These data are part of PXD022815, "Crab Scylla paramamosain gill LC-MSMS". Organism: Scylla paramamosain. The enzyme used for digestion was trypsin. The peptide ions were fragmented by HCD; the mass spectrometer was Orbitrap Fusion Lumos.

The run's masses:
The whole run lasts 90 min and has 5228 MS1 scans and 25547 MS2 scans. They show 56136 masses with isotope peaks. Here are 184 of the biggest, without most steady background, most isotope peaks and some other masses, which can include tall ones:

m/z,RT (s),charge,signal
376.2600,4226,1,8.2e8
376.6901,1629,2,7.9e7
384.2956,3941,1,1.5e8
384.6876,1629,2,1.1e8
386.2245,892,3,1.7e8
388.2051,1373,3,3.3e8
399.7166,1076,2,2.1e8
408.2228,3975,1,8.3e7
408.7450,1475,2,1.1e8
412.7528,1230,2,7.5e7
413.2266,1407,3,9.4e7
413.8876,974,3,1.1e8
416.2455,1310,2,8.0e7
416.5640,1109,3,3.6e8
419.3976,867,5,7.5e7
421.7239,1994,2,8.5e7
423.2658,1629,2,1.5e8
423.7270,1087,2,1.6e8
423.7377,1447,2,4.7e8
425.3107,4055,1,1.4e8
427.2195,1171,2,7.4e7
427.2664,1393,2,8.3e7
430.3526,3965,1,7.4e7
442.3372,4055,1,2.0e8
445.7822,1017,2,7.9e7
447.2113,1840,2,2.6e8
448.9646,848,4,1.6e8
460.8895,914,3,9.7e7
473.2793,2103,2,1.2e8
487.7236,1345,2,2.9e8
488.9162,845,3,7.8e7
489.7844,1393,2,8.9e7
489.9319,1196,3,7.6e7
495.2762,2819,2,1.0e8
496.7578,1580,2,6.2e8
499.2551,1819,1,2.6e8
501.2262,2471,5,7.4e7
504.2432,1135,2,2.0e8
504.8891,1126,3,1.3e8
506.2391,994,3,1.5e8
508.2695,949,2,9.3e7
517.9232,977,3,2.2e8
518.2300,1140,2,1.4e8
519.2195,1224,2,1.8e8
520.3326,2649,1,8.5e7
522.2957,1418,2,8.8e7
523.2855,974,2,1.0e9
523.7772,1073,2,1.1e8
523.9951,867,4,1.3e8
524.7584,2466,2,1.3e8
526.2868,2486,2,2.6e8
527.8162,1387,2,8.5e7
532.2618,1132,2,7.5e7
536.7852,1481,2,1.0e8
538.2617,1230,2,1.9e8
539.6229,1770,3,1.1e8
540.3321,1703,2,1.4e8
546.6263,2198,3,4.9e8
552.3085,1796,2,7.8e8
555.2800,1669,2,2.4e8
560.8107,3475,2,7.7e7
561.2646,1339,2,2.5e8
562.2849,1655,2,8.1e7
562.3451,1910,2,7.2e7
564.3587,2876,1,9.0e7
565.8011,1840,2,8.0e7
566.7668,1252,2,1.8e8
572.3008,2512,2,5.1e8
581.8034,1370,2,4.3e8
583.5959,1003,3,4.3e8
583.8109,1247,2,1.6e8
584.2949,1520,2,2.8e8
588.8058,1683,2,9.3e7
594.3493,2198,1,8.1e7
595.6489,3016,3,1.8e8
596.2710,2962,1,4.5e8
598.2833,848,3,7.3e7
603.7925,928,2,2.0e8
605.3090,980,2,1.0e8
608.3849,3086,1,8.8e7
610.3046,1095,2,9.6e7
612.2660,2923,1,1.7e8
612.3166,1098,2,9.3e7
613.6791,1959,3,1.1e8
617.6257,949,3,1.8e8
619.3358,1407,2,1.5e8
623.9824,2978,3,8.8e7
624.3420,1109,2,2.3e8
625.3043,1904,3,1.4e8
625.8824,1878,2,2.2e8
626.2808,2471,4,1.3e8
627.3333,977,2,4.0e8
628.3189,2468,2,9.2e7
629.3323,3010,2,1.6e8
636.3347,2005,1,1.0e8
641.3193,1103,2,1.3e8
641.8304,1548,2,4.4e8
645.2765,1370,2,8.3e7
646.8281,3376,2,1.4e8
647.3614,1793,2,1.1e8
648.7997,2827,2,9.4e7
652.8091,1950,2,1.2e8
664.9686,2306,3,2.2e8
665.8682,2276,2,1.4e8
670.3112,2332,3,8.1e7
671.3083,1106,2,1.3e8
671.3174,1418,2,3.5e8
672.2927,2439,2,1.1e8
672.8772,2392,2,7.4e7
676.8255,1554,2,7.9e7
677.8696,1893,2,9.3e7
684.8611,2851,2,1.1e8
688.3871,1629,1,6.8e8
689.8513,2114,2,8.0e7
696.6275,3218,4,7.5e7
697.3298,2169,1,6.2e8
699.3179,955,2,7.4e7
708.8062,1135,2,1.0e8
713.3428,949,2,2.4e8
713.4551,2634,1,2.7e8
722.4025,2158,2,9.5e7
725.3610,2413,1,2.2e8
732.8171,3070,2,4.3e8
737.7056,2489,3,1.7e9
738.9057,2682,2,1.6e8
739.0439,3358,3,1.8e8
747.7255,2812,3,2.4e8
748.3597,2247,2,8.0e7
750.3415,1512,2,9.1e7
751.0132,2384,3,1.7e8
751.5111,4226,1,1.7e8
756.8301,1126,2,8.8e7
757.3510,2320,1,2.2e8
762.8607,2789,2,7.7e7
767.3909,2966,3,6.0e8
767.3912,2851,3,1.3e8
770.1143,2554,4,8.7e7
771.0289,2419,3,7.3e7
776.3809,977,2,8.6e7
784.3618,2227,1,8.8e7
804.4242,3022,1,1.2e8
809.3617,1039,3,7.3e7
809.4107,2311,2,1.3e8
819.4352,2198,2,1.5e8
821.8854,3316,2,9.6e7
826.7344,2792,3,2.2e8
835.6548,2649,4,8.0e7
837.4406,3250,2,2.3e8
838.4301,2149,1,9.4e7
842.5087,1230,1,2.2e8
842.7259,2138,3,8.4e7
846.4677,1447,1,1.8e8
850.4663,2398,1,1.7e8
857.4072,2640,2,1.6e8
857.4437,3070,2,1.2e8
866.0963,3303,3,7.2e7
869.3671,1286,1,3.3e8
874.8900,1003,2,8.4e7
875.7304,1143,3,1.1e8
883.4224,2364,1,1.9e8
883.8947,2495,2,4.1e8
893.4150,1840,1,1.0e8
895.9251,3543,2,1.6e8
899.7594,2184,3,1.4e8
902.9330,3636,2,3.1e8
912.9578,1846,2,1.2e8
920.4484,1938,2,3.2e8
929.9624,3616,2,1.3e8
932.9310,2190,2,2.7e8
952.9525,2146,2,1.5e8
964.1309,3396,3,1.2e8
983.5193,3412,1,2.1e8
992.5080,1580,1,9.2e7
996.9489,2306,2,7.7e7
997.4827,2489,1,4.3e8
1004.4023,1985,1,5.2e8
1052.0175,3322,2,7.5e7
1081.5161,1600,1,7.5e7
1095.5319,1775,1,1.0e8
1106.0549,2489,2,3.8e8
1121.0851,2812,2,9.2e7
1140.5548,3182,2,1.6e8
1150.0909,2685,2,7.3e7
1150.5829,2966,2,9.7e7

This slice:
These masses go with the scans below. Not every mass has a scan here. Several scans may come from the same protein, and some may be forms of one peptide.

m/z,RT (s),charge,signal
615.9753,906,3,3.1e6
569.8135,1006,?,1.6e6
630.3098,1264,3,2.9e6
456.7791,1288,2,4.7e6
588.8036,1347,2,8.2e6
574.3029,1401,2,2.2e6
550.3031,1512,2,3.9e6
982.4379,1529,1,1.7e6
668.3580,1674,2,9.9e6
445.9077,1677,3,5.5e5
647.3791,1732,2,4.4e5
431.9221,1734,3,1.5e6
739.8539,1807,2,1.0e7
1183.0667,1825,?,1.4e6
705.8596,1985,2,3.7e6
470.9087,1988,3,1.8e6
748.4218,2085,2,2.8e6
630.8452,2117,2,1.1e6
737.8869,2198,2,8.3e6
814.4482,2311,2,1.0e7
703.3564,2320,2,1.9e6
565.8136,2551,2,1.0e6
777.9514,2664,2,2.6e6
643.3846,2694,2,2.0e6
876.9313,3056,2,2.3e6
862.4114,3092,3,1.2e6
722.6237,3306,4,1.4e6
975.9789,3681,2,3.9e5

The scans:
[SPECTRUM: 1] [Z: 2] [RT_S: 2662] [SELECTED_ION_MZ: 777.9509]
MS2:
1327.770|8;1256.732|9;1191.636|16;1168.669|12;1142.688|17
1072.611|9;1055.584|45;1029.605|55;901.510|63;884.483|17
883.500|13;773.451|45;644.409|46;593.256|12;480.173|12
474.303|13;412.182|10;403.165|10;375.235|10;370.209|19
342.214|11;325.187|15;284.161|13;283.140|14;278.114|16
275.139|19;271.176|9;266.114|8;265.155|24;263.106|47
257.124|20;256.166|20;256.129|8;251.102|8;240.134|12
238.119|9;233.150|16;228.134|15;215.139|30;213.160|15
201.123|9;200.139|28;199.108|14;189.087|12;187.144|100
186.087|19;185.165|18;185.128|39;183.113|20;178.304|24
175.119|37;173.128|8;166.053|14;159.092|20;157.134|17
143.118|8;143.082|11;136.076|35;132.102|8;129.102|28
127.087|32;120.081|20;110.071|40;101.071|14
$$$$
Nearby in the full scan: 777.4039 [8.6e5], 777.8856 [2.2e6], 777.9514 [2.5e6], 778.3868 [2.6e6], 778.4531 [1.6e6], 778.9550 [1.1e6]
Assigned peaks:
175.119	y1
474.303	y4
644.409	y6
773.451	y7
901.510	y8
1072.611	y9
185.128	b2
256.166	b3
370.209	b4
271.176	y2-NH3
883.500	y8-H2O
884.483	y8-NH3
1055.584	y9-NH3
1168.669	y10-NH3
157.134	a2
342.214	a4
257.124	internal AAN
101.071	Q immonium
Assignment: IAANIK(carb)QEGLSVLR
Posterior probability: 90%

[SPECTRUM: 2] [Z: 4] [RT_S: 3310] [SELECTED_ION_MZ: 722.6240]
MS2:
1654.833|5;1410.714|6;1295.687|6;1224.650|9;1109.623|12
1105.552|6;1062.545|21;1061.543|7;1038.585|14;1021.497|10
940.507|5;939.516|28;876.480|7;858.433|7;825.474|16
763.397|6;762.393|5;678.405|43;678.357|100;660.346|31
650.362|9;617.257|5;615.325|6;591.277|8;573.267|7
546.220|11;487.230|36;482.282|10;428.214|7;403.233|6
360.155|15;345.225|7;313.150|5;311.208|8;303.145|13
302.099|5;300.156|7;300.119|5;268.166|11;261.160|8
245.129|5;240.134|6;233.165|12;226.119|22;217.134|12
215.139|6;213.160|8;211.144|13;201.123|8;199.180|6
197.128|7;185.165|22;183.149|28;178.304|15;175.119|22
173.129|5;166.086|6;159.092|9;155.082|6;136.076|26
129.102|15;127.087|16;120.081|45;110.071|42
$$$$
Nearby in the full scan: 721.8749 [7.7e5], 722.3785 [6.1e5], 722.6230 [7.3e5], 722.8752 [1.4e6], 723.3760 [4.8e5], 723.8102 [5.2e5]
Assigned peaks:
175.119	y1
345.225	y3
482.282	y4
678.405	y6
825.474	y7
939.516	y8
1038.585	y9
1109.623	y10
1224.650	y11
1295.687	y12
1410.714	y13
1654.833	y15
213.160	b2
1105.552	b20++
185.165	a2
268.166	internal PLG
300.119	internal PSD
302.099	internal DAD
360.155	internal PFD
428.214	internal PSDK
546.220	internal PFDAD
591.277	internal PSDKY
617.257	internal PFDADA
110.071	H immonium
120.081	F immonium
136.076	Y immonium
Assignment: VLPSDKYPLGYPFDADAVNFPVHGLR
Posterior probability: 99%

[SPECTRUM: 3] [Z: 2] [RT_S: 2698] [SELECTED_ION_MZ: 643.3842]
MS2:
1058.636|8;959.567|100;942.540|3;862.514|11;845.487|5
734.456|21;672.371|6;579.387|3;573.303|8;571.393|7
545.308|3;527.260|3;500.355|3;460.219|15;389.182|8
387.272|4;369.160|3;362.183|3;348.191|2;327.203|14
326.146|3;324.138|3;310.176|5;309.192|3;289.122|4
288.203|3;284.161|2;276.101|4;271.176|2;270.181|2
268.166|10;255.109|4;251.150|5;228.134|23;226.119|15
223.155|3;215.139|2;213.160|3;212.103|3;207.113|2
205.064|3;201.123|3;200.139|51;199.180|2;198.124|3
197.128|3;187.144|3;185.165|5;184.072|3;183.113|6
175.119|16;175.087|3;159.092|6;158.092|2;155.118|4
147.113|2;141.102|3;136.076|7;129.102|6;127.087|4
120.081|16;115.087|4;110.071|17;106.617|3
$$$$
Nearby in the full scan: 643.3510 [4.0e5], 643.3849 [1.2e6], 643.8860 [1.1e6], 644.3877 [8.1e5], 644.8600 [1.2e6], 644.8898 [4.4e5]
Assigned peaks:
175.119	y1
288.203	y2
387.272	y3
500.355	y4
571.393	y5
734.456	y6
862.514	y7
959.567	y8
1058.636	y9
228.134	b2
327.203	b3
158.092	y1-NH3
271.176	y2-NH3
845.487	y7-NH3
942.540	y8-NH3
309.192	b3-H2O
310.176	b3-NH3
200.139	a2
185.165	internal LV-CO
197.128	internal VP
198.124	internal PQ-CO
213.160	internal LV
226.119	internal PQ
348.191	internal YAI
389.182	internal PQY
460.219	internal PQYA
573.303	internal PQYAI
672.371	internal PQYAIV
136.076	Y immonium
Assignment: NLVPQYAIVIR
Posterior probability: 99%

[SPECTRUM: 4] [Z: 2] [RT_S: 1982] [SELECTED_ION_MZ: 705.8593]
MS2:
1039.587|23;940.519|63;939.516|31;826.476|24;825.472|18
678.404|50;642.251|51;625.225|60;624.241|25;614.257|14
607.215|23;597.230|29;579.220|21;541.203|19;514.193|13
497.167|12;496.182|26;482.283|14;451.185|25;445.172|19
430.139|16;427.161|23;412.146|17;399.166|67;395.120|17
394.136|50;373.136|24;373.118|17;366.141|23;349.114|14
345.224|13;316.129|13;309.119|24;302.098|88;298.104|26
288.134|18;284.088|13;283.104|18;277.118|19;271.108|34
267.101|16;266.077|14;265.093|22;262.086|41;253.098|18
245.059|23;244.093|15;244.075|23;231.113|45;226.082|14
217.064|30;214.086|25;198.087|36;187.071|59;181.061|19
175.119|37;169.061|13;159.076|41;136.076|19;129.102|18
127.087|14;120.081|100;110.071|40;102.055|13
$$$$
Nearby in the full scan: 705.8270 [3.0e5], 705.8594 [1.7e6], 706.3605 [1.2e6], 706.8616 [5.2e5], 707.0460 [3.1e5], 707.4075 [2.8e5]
Against scan 2, this peptide measures about 1476.76 Da lighter. Shared peaks include scan 2's y1, y3, y4, y6, y7 and y8.
Assigned peaks:
175.119	y1
345.224	y3
482.283	y4
678.404	y6
825.472	y7
939.516	y8
187.071	b2
302.098	b3
373.136	b4
169.061	b2-H2O
284.088	b3-H2O
159.076	a2
110.071	H immonium
120.081	F immonium
Assignment: DADAVNFPVHGLR
Posterior probability: 99%

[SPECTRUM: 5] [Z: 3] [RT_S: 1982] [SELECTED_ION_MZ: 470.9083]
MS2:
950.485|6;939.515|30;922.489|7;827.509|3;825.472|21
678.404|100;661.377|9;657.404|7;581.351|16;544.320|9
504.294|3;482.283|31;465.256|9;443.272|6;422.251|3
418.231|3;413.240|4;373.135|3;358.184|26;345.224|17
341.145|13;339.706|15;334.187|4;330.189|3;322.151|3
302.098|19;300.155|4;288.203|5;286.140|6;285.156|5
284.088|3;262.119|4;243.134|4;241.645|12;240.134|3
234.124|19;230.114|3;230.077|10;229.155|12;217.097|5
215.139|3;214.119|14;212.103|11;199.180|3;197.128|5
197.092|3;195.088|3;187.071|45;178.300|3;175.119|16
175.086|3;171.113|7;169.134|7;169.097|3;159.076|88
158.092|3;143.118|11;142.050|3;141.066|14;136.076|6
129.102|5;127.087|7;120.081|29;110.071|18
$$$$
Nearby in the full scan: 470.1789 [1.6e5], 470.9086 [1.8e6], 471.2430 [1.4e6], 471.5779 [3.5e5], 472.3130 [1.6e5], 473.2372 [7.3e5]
Same neutral mass as scan 4, at another charge and at about the same time. Recurring here: scan 4's b3, b4, y1, y3, y4, y6, y7 and y8.
Assigned peaks:
175.119	y1
288.203	y2
345.224	y3
482.283	y4
241.645	y4++
581.351	y5
678.404	y6
339.706	y6++
825.472	y7
413.240	y7++
939.515	y8
187.071	b2
302.098	b3
373.135	b4
158.092	y1-NH3
465.256	y4-NH3
661.377	y6-NH3
922.489	y8-NH3
284.088	b3-H2O
159.076	a2
143.118	internal AV-CO
169.134	internal PV-CO
171.113	internal AV
195.088	internal HG
197.128	internal PV
214.119	internal VN
234.124	internal NF-CO
262.119	internal NF
285.156	internal AVN
286.140	internal DAV
334.187	internal PVH
504.294	internal PVHGL
110.071	H immonium
120.081	F immonium
Assignment: DADAVNFPVHGLR
Posterior probability: 99%

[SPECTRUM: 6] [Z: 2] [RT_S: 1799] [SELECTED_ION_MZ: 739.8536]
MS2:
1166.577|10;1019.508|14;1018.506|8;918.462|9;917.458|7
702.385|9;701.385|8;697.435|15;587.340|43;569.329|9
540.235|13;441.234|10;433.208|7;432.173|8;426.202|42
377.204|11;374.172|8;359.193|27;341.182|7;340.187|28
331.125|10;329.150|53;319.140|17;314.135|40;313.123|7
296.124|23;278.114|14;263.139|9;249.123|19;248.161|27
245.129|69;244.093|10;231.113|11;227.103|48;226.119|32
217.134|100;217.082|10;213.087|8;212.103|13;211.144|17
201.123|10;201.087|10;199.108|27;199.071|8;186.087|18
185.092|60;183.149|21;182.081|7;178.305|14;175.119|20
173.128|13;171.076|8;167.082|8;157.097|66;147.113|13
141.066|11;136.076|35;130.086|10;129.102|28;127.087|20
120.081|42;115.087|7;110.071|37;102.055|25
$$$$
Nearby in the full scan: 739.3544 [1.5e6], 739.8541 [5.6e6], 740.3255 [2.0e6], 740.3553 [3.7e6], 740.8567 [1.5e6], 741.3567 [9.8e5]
Assigned peaks:
147.113	y1
248.161	y2
377.204	y3
587.340	y5
701.385	y6
917.458	y8
1018.506	y9
185.092	b2
314.135	b3
129.102	y1-H2O
130.086	y1-NH3
359.193	y3-H2O
569.329	y5-H2O
167.082	b2-H2O
296.124	b3-H2O
157.097	a2
331.125	internal SEN
340.187	internal PLE
374.172	internal PEF
432.173	internal TSEN
441.234	internal PLET
102.055	E immonium
120.081	F immonium
Assignment: SPEFTSENPLETK
Posterior probability: 99%

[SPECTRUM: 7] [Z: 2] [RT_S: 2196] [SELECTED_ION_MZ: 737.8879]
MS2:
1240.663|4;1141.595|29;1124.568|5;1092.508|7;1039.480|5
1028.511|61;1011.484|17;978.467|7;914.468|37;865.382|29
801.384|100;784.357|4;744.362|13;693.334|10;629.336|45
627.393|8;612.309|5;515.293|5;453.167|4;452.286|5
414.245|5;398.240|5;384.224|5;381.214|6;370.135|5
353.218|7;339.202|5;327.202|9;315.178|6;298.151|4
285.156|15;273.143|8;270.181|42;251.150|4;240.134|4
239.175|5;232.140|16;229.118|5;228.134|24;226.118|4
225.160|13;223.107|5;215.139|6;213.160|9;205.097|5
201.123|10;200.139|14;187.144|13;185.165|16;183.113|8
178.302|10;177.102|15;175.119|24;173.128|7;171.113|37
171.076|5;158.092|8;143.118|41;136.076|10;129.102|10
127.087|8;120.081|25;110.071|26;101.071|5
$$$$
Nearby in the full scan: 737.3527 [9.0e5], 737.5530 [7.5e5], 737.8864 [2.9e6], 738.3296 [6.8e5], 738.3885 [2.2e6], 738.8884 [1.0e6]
Assigned peaks:
175.119	y1
232.140	y2
693.334	y6
865.382	y8
978.467	y9
1092.508	y10
171.113	b2
270.181	b3
158.092	y1-NH3
315.178	y3-CH4SO
414.245	y4-CH4SO
515.293	y5-CH4SO
629.336	y6-CH4SO
744.362	y7-CH4SO
801.384	y8-CH4SO
914.468	y9-CH4SO
1028.511	y10-CH4SO
1141.595	y11-CH4SO
1240.663	y12-CH4SO
143.118	a2
285.156	internal NIG
327.202	internal VIN
398.240	internal INIG
Assignment: GIVINIGDNTVM(ox)GR
Posterior probability: 99%

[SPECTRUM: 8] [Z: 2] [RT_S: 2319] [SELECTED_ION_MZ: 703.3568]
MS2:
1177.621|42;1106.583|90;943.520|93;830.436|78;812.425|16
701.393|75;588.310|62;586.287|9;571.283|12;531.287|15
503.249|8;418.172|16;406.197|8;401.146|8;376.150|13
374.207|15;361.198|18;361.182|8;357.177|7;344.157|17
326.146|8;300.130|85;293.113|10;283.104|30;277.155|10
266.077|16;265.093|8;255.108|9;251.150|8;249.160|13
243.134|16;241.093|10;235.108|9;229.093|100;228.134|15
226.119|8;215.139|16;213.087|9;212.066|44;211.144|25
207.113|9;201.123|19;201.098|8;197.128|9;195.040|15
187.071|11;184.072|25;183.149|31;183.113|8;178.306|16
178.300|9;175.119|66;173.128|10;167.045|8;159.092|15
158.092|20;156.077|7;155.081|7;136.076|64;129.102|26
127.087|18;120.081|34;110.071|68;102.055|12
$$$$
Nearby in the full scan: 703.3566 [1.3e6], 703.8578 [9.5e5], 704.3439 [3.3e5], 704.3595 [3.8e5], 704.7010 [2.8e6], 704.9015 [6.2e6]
Assigned peaks:
175.119	y1
361.182	y3
531.287	y5
588.310	y6
701.393	y7
830.436	y8
943.520	y9
1106.583	y10
1177.621	y11
229.093	b2
300.130	b3
158.092	y1-NH3
344.157	y3-NH3
571.283	y6-NH3
812.425	y8-H2O
212.066	b2-NH3
283.104	b3-NH3
201.098	a2
187.071	internal GE
207.113	internal AY-CO
215.139	internal LE-CO
228.134	internal LGG
235.108	internal AY
243.134	internal LE
249.160	internal YL-CO
277.155	internal YL
357.177	internal ELGG
406.197	internal YLE
102.055	E immonium
136.076	Y immonium
Assignment: NNAYLELGGLGER
Posterior probability: 99%

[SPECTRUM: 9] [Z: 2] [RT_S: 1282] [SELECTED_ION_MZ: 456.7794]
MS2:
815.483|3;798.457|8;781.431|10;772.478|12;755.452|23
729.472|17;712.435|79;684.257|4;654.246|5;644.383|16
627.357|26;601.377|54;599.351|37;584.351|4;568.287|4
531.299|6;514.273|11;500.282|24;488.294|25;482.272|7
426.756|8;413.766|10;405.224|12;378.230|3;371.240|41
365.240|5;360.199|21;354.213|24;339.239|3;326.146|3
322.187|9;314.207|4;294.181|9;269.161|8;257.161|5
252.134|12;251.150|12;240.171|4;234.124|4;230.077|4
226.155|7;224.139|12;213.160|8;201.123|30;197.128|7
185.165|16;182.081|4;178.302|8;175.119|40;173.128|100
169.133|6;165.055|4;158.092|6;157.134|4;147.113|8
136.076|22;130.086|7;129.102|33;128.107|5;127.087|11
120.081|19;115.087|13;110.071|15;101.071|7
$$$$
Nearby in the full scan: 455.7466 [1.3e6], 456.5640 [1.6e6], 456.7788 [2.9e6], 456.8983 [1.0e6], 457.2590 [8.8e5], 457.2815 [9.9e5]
Assigned peaks:
175.119	y1
371.240	y3
500.282	y4
599.351	y5
712.435	y6
201.123	b2
314.207	b3
158.092	y1-NH3
257.161	y2-NH3
354.213	y3-NH3
482.272	y4-H2O
173.128	a2
169.133	internal PV-CO
185.165	internal VL-CO
197.128	internal PV
213.160	internal VL
Assignment: TVLVEPVR
Posterior probability: 99%

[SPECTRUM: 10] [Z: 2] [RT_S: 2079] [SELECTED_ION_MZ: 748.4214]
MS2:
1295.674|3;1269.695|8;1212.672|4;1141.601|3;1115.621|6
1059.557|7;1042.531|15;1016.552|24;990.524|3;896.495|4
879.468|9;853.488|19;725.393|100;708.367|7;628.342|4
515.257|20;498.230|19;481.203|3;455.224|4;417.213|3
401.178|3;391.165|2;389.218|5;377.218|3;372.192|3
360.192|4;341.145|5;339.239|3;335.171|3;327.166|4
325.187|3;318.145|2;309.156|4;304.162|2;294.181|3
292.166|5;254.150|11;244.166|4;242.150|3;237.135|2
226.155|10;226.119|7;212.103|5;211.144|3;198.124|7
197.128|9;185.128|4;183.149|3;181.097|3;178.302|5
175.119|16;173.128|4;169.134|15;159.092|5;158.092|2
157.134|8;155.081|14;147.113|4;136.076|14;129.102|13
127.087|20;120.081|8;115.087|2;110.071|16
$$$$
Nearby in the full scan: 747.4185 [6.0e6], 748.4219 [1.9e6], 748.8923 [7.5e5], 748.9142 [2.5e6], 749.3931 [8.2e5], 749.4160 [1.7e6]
Assigned peaks: no ion series assigned
Assignment: not identified

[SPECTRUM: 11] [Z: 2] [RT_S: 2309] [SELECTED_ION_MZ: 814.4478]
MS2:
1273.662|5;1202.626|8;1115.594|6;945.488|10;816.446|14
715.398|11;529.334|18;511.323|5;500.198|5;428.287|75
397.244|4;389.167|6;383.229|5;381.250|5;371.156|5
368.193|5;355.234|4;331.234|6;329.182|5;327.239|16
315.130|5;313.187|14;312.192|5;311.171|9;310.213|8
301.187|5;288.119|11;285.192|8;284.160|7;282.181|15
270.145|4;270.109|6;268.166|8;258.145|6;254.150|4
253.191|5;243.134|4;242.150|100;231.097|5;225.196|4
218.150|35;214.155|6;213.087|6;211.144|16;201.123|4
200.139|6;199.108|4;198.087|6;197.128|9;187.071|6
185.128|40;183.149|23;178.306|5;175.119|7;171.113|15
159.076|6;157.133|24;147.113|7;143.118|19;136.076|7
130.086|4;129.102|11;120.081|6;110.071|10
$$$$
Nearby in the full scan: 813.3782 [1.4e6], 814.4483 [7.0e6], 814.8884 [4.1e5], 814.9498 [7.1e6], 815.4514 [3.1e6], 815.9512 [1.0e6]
Assigned peaks:
147.113	y1
218.150	y2
331.234	y3
428.287	y4
529.334	y5
715.398	y7
816.446	y8
945.488	y9
1115.594	y11
1202.626	y12
1273.662	y13
185.128	b2
242.150	b3
355.234	b4
129.102	y1-H2O
130.086	y1-NH3
200.139	y2-H2O
201.123	y2-NH3
511.323	y5-H2O
157.133	a2
214.155	a3
327.239	a4
143.118	internal GL-CO
159.076	internal AS
171.113	internal GL
183.149	internal PI-CO
187.071	internal GE
199.108	internal TP
211.144	internal PI
213.087	internal ET-H2O
231.097	internal ET
243.134	internal LE
258.145	internal SGL
270.109	internal ETG-H2O
282.181	internal PIA
288.119	internal ETG
312.192	internal TPI
313.187	internal AGLA
329.182	internal GLAS
383.229	internal TPIA
389.167	internal TGET
Assignment: IAGLASGLETGETPIAK
Posterior probability: 99%

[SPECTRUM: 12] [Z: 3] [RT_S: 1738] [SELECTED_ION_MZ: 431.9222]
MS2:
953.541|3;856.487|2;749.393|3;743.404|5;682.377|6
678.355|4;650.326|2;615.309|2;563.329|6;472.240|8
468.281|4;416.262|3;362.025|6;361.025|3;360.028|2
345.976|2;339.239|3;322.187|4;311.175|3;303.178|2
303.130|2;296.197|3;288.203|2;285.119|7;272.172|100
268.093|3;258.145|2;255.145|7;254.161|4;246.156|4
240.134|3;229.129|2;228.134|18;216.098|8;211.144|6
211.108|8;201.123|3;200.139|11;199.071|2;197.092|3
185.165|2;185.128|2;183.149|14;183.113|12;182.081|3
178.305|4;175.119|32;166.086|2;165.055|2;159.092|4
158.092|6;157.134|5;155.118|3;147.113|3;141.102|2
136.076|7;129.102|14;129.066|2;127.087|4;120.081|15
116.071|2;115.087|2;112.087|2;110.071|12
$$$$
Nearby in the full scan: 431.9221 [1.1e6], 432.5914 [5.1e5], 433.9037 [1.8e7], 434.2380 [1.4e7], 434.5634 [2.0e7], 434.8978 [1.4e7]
Assigned peaks:
175.119	y1
272.172	y2
615.309	y5
743.404	y6
856.487	y7
953.541	y8
228.134	b2
158.092	y1-NH3
254.161	y2-H2O
255.145	y2-NH3
211.108	b2-NH3
200.139	a2
183.149	internal IP-CO
211.144	internal IP
240.134	internal KE-H2O
258.145	internal KE
339.239	internal PIK
468.281	internal PIKE
472.240	internal KEVD
682.377	internal PIKEVD
112.087	R-NH3 immonium
Assignment: LNIPIKEVDPR
Posterior probability: 98%

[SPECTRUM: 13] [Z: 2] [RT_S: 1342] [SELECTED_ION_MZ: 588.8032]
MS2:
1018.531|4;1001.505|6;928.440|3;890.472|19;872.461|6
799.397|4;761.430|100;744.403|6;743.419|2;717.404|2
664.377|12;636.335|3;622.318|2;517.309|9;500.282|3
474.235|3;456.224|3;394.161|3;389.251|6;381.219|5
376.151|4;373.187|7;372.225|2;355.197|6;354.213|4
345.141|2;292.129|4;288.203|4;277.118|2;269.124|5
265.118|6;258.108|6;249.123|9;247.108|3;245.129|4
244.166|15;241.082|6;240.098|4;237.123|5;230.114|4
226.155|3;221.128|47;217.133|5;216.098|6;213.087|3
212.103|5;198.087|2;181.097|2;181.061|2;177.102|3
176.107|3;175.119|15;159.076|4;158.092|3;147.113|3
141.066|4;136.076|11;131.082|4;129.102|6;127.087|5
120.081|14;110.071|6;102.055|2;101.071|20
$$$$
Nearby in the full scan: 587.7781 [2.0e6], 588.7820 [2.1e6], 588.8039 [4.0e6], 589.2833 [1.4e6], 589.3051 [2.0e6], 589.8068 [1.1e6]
Assigned peaks:
175.119	y1
288.203	y2
389.251	y3
517.309	y4
664.377	y5
761.430	y6
381.219	y6++
890.472	y7
1018.531	y8
159.076	b2
158.092	y1-NH3
372.225	y3-NH3
500.282	y4-NH3
743.419	y6-H2O
744.403	y6-NH3
872.461	y7-H2O
1001.505	y8-NH3
141.066	b2-H2O
269.124	b3-H2O
131.082	a2
198.087	internal SQ-H2O
212.103	internal QT-H2O
216.098	internal SQ
217.133	internal PF-CO
230.114	internal QT
240.098	internal QE-H2O
245.129	internal PF
258.108	internal QE
345.141	internal SQE
373.187	internal PFQ
474.235	internal PFQT
101.071	Q immonium
102.055	E immonium
120.081	F immonium
Assignment: ASQEPFQTLR
Posterior probability: 99%

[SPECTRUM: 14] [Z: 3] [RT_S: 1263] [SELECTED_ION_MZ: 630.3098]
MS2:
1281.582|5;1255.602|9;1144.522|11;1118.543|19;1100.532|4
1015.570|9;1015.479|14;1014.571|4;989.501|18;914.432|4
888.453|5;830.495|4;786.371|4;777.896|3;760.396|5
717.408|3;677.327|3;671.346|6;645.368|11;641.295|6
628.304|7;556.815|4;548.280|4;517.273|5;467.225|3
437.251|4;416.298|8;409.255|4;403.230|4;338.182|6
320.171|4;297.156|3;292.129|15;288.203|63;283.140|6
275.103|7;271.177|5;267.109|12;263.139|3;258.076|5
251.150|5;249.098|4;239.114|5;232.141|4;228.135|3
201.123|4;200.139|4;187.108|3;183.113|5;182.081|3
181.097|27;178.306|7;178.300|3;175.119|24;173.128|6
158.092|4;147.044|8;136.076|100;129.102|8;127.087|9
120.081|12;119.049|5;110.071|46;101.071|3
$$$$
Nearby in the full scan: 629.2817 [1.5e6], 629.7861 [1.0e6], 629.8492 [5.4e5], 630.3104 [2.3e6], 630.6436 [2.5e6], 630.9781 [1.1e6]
Assigned peaks: no ion series assigned
Assignment: none found

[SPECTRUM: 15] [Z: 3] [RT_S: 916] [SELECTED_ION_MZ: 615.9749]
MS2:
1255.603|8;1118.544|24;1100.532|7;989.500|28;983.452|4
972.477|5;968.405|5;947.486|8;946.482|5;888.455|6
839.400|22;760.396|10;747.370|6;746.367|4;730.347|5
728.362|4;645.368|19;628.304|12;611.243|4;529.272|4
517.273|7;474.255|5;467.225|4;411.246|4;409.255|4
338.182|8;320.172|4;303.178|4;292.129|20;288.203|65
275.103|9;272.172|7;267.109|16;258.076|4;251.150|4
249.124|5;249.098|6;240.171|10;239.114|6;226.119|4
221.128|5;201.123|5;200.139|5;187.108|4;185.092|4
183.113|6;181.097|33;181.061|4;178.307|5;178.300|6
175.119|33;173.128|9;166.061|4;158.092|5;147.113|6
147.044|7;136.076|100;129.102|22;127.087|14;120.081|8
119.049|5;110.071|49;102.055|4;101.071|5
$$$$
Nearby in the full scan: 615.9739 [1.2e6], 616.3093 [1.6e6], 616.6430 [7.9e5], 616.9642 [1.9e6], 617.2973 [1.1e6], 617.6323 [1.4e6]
Assigned peaks:
175.119	y1
288.203	y2
517.273	y4
645.368	y5
760.396	y6
888.455	y7
989.500	y8
1118.544	y9
1255.603	y10
628.304	y10++
292.129	b2
158.092	y1-NH3
972.477	y8-NH3
1100.532	y9-H2O
275.103	b2-NH3
839.400	b7-H2O
173.128	internal SI-CO
183.113	internal SI-H2O
187.108	internal VS
201.123	internal SI
239.114	internal HE-CO
249.098	internal HE-H2O
251.150	internal IH
267.109	internal HE
320.172	internal SIH-H2O
338.182	internal SIH
467.225	internal SIHE
101.071	Q immonium
102.055	E immonium
110.071	H immonium
136.076	Y immonium
Assignment: YQVSIHETQDKNDLR
Posterior probability: 99%

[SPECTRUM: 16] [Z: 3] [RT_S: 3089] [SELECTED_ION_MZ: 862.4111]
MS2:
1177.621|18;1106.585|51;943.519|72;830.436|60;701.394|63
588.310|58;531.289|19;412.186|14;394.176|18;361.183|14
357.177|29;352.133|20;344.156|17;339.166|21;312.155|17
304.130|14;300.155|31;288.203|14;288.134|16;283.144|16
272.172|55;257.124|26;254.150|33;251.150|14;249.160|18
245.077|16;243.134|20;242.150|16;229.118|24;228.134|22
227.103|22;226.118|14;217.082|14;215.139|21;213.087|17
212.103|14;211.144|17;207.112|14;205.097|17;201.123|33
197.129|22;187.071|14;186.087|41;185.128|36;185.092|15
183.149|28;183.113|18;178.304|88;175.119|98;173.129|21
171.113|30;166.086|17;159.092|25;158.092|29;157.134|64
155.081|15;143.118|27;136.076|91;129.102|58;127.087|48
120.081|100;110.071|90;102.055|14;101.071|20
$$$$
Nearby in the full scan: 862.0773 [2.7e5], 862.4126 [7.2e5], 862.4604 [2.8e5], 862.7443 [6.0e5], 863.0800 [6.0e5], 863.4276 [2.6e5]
Compared with scan 8, the neutral mass is about 1179.51 Da heavier. The peaks in common include scan 8's y3, y5, y6, y7, y8, y9, y10 and y11.
Assigned peaks:
175.119	y1
361.183	y3
531.289	y5
588.310	y6
701.394	y7
830.436	y8
943.519	y9
1106.585	y10
1177.621	y11
185.128	b2
300.155	b3
158.092	y1-NH3
344.156	y3-NH3
157.134	a2
143.118	internal LG-CO
171.113	internal LG
186.087	internal NA
187.071	internal GE
201.123	internal LD-CO
215.139	internal LE-CO
217.082	internal DE-CO
228.134	internal LGG
229.118	internal LD
243.134	internal LE
245.077	internal DE
357.177	internal ELGG
102.055	E immonium
120.081	F immonium
136.076	Y immonium
Assignment: ALDEEM(ox)KEAFNNAYLELGGLGER
Posterior probability: 99%

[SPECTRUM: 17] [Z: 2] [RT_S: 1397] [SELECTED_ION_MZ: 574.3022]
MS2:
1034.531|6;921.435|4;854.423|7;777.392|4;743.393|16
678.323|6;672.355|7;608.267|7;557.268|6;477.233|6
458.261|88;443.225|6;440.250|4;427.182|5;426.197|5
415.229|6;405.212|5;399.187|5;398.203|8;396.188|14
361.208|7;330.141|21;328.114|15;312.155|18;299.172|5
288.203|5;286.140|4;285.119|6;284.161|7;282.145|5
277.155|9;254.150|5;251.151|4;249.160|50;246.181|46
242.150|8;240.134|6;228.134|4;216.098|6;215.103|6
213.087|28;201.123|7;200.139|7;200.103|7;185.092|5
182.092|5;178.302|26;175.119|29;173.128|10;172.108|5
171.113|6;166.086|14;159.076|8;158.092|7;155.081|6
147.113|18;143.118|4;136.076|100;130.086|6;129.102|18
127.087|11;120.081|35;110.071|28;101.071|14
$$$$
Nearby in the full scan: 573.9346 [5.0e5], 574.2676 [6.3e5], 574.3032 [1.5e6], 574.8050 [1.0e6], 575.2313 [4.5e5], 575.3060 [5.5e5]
Assigned peaks:
147.113	y1
246.181	y2
361.208	y3
458.261	y4
672.355	y6
743.393	y7
277.155	b2
405.212	b3
129.102	y1-H2O
130.086	y1-NH3
440.250	y4-H2O
854.423	y8-NH3
249.160	a2
143.118	internal AV-CO
171.113	internal AV
172.108	internal QA-CO
185.092	internal DP-CO
200.103	internal QA
213.087	internal DP
215.103	internal VD
242.150	internal LQ
286.140	internal AVD
299.172	internal QAV
312.155	internal VDP
328.114	internal DPD
427.182	internal VDPD
101.071	Q immonium
136.076	Y immonium
Assignment: YLQAVDPDVK
Posterior probability: 99%

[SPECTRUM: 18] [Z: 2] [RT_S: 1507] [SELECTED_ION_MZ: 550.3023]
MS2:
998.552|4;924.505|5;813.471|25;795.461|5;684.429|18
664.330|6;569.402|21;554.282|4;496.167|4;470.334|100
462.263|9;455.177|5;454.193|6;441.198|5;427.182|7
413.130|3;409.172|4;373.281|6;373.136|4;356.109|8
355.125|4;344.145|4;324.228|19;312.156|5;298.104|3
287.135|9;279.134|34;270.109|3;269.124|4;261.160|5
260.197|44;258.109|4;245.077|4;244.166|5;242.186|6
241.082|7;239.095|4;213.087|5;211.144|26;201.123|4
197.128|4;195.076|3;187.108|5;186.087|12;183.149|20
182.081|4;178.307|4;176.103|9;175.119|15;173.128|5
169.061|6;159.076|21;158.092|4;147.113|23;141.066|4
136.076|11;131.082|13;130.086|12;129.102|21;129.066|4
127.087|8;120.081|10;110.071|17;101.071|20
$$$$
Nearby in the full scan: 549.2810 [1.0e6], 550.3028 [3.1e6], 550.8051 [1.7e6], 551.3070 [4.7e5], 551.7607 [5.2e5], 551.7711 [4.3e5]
Assigned peaks:
147.113	y1
260.197	y2
373.281	y3
470.334	y4
569.402	y5
684.429	y6
813.471	y7
998.552	y9
159.076	b2
287.135	b3
129.102	y1-H2O
130.086	y1-NH3
242.186	y2-H2O
795.461	y7-H2O
924.505	y8-NH3
462.263	y8-H2O++
141.066	b2-H2O
269.124	b3-H2O
270.109	b3-NH3
131.082	a2
158.092	internal GQ-CO
183.149	internal PI-CO
186.087	internal GQ
197.128	internal VP
211.144	internal PI
245.077	internal ED
258.109	internal QE
312.156	internal DVP
324.228	internal PIL
344.145	internal EDV
355.125	internal QED-H2O
373.136	internal QED
441.198	internal EDVP
101.071	Q immonium
Assignment: TGQEDVPILK
Posterior probability: 99%

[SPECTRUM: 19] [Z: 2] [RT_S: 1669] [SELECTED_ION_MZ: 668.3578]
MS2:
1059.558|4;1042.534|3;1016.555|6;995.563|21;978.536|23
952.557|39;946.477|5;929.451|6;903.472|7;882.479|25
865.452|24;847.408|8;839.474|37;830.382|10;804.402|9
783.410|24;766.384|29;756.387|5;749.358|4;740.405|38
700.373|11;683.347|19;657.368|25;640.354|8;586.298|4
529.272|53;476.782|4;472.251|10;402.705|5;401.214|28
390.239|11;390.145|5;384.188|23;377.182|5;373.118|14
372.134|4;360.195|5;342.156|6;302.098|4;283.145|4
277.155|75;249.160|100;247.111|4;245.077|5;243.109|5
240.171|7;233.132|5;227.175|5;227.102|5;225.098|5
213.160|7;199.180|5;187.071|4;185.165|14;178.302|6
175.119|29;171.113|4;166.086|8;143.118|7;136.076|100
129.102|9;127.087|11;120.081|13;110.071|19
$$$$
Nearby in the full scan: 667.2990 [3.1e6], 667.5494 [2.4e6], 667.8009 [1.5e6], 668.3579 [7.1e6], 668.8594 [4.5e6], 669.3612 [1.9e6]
Assigned peaks:
175.119	y1
401.214	y3
472.251	y4
529.272	y5
700.373	y6
847.408	y7
946.477	y8
1059.558	y9
277.155	b2
390.239	b3
384.188	y3-NH3
683.347	y6-NH3
783.410	y7-CH4SO
830.382	y7-NH3
882.479	y8-CH4SO
929.451	y8-NH3
995.563	y9-CH4SO
1042.534	y9-NH3
249.160	a2
185.165	internal LV-CO
199.180	internal LL-CO
213.160	internal LV
227.102	internal PE
227.175	internal LL
247.111	internal VM(ox)
360.195	internal LVM(ox)
136.076	Y immonium
Assignment: YLLVM(ox)K(carb)GAPER
Posterior probability: 90%

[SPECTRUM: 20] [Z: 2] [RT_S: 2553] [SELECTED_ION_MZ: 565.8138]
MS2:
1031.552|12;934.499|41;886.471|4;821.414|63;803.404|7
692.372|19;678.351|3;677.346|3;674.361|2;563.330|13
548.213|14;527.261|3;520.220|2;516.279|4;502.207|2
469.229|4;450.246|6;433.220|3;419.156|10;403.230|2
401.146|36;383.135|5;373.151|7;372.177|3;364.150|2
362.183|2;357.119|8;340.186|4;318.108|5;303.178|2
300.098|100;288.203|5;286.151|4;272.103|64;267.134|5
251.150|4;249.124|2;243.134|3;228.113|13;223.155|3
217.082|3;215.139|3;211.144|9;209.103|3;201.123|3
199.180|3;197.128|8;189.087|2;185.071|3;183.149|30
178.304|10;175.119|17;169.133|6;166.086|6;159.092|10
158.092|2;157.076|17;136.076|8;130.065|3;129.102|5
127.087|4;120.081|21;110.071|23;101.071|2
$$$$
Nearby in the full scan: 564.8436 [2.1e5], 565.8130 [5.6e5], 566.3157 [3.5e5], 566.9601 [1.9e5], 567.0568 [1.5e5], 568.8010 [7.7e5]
Assigned peaks:
175.119	y1
303.178	y2
450.246	y3
563.330	y4
692.372	y5
821.414	y6
934.499	y7
1031.552	y8
516.279	y8++
197.128	b2
158.092	y1-NH3
286.151	y2-NH3
433.220	y3-NH3
674.361	y5-H2O
803.404	y6-H2O
169.133	a2
340.186	internal PIE
372.177	internal IEE
469.229	internal PIEE
101.071	Q immonium
120.081	F immonium
Assignment: VPIEELFQR
Posterior probability: 99%

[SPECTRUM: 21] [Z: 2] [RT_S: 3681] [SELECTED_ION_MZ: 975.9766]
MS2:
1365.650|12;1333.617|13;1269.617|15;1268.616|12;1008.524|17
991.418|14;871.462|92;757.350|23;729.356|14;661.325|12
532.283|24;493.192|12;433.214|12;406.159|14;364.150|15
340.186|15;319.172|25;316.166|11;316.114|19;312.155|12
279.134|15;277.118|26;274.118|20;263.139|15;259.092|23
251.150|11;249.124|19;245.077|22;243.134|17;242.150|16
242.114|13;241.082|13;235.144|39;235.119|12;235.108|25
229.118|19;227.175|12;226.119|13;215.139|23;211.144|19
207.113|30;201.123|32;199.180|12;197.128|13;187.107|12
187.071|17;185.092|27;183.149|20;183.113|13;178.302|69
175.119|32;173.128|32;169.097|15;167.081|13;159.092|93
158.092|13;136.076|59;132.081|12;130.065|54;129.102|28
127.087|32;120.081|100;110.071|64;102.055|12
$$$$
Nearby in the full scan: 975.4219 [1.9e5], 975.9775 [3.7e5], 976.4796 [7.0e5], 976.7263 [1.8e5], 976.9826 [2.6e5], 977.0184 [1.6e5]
Assigned peaks: no ion series assigned
Assignment: unidentified

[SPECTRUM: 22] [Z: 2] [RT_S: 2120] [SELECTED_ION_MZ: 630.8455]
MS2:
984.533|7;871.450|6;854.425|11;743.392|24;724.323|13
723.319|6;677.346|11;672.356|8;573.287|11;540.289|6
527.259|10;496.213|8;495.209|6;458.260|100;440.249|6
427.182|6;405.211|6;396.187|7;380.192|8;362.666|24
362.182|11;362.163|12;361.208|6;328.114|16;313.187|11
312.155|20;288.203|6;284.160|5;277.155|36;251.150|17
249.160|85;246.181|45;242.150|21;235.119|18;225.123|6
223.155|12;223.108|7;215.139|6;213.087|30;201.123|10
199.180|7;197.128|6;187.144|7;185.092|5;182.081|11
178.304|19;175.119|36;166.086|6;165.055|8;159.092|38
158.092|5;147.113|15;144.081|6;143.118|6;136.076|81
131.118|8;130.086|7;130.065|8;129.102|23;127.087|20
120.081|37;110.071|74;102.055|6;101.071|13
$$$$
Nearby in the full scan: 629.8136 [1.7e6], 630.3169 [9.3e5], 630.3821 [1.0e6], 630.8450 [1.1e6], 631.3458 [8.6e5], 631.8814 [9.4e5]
Relative to scan 17, this peptide measures about 113.09 Da heavier. The peaks in common include that scan's y1, y2, y3, y4, y6 and y7.
Assigned peaks:
147.113	y1
246.181	y2
361.208	y3
458.260	y4
573.287	y5
672.356	y6
743.392	y7
871.450	y8
984.533	y9
277.155	b2
129.102	y1-H2O
130.086	y1-NH3
440.249	y4-H2O
854.425	y8-NH3
249.160	a2
185.092	internal DP-CO
213.087	internal DP
242.150	internal LQ
312.155	internal VDP
313.187	internal LQA
328.114	internal DPD
405.211	internal YLQ
427.182	internal VDPD
101.071	Q immonium
136.076	Y immonium
Assignment: LYLQAVDPDVK
Posterior probability: 99%

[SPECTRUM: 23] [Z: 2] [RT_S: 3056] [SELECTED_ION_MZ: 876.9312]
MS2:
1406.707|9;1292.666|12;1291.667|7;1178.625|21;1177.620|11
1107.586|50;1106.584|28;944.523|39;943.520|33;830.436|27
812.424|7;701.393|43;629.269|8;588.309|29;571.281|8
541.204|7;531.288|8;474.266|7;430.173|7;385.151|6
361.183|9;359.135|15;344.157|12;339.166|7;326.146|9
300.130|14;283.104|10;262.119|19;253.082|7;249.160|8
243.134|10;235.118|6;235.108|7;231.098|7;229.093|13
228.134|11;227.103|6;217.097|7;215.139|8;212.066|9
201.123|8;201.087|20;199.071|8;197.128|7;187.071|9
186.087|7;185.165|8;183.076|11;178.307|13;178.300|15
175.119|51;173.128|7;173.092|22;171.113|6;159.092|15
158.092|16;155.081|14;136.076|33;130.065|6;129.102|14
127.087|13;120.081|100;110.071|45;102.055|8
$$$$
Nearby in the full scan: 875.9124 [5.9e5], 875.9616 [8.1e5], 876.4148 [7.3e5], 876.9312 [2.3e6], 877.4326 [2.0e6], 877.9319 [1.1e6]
Relative to scan 8, the neutral mass is about 347.15 Da heavier. Shared peaks include that scan's y3, y5, y6, y7, y8, y9, y10 and y11.
Assigned peaks:
175.119	y1
361.183	y3
474.266	y4
531.288	y5
588.309	y6
701.393	y7
830.436	y8
943.520	y9
1106.584	y10
1177.620	y11
1291.667	y12
201.087	b2
158.092	y1-NH3
344.157	y3-NH3
571.281	y6-NH3
183.076	b2-H2O
629.269	b6-H2O
102.055	a1
173.092	a2
171.113	internal LG
186.087	internal NA
187.071	internal GE
215.139	internal LE-CO
228.134	internal LGG
229.093	internal NN
235.108	internal AY
243.134	internal LE
262.119	internal FN
300.130	internal NNA
120.081	F immonium
136.076	Y immonium
944.523	y9 M+1
Assignment: EAFNNAYLELGGLGER
Posterior probability: 99%

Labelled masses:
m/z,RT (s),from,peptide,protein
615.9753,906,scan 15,YQVSIHETQDKNDLR,Sodium/potassium-transporting ATPase subunit alpha (A0AAW0T825)
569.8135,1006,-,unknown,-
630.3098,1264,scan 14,unknown,-
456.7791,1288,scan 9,TVLVEPVR,Uncharacterized protein (A0AAW0TDI3)
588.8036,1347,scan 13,ASQEPFQTLR,Uncharacterized protein (A0AAW0TDI3)
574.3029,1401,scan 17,YLQAVDPDVK,Uncharacterized protein (A0AAW0TDI3)
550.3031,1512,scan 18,TGQEDVPILK,Sodium/potassium-transporting ATPase subunit alpha (A0AAW0T825)
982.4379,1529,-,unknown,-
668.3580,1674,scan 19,YLLVM(ox)K(carb)GAPER,Sodium/potassium-transporting ATPase subunit alpha (A0AAW0T825)
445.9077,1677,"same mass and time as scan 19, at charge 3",YLLVM(ox)K(carb)GAPER,Sodium/potassium-transporting ATPase subunit alpha (A0AAW0T825)
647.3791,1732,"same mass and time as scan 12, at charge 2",LNIPIKEVDPR,Sodium/potassium-transporting ATPase subunit alpha (A0AAW0T825)
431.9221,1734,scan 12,LNIPIKEVDPR,Sodium/potassium-transporting ATPase subunit alpha (A0AAW0T825)
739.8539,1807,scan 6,SPEFTSENPLETK,Sodium/potassium-transporting ATPase subunit alpha (A0AAW0T825)
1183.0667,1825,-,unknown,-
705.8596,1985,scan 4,DADAVNFPVHGLR,Sodium/potassium-transporting ATPase subunit alpha (A0AAW0T825)
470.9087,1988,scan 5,DADAVNFPVHGLR,Sodium/potassium-transporting ATPase subunit alpha (A0AAW0T825)
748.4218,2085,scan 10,unknown,-
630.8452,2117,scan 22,LYLQAVDPDVK,Uncharacterized protein (A0AAW0TDI3)
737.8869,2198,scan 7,GIVINIGDNTVM(ox)GR,Sodium/potassium-transporting ATPase subunit alpha (A0AAW0T825)
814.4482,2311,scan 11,IAGLASGLETGETPIAK,Sodium/potassium-transporting ATPase subunit alpha (A0AAW0T825)
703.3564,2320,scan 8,NNAYLELGGLGER,Sodium/potassium-transporting ATPase subunit alpha (A0AAW0T825)
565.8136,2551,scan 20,VPIEELFQR,Sodium/potassium-transporting ATPase subunit alpha (A0AAW0T825)
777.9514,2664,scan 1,IAANIK(carb)QEGLSVLR,Uncharacterized protein (A0AAW0TDI3)
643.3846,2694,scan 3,NLVPQYAIVIR,Sodium/potassium-transporting ATPase subunit alpha (A0AAW0T825)
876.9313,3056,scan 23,EAFNNAYLELGGLGER,Sodium/potassium-transporting ATPase subunit alpha (A0AAW0T825)
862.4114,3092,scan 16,ALDEEM(ox)KEAFNNAYLELGGLGER,Sodium/potassium-transporting ATPase subunit alpha (A0AAW0T825)
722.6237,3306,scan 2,VLPSDKYPLGYPFDADAVNFPVHGLR,Sodium/potassium-transporting ATPase subunit alpha (A0AAW0T825)
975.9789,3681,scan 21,unknown,-

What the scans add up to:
- Scans 1, 9, 13, 17 and 22: 5 peptides of Uncharacterized protein (O3P69_014359, A0AAW0TDI3). These scans cover residues 613-620, 642-652, 661-674 and 769-778 of its 971 residues.
- Scans 2, 3, 4, 5, 6, 7, 8, 11, 12, 15, 16, 18, 19, 20 and 23: 14 peptides of Sodium/potassium-transporting ATPase subunit alpha (O3P69_015889, A0AAW0T825). These scans cover residues 93-101, 210-220, 275-287, 303-333, 482-491, 535-560, 576-598, 606-631 and 695-705 of its 1070 residues.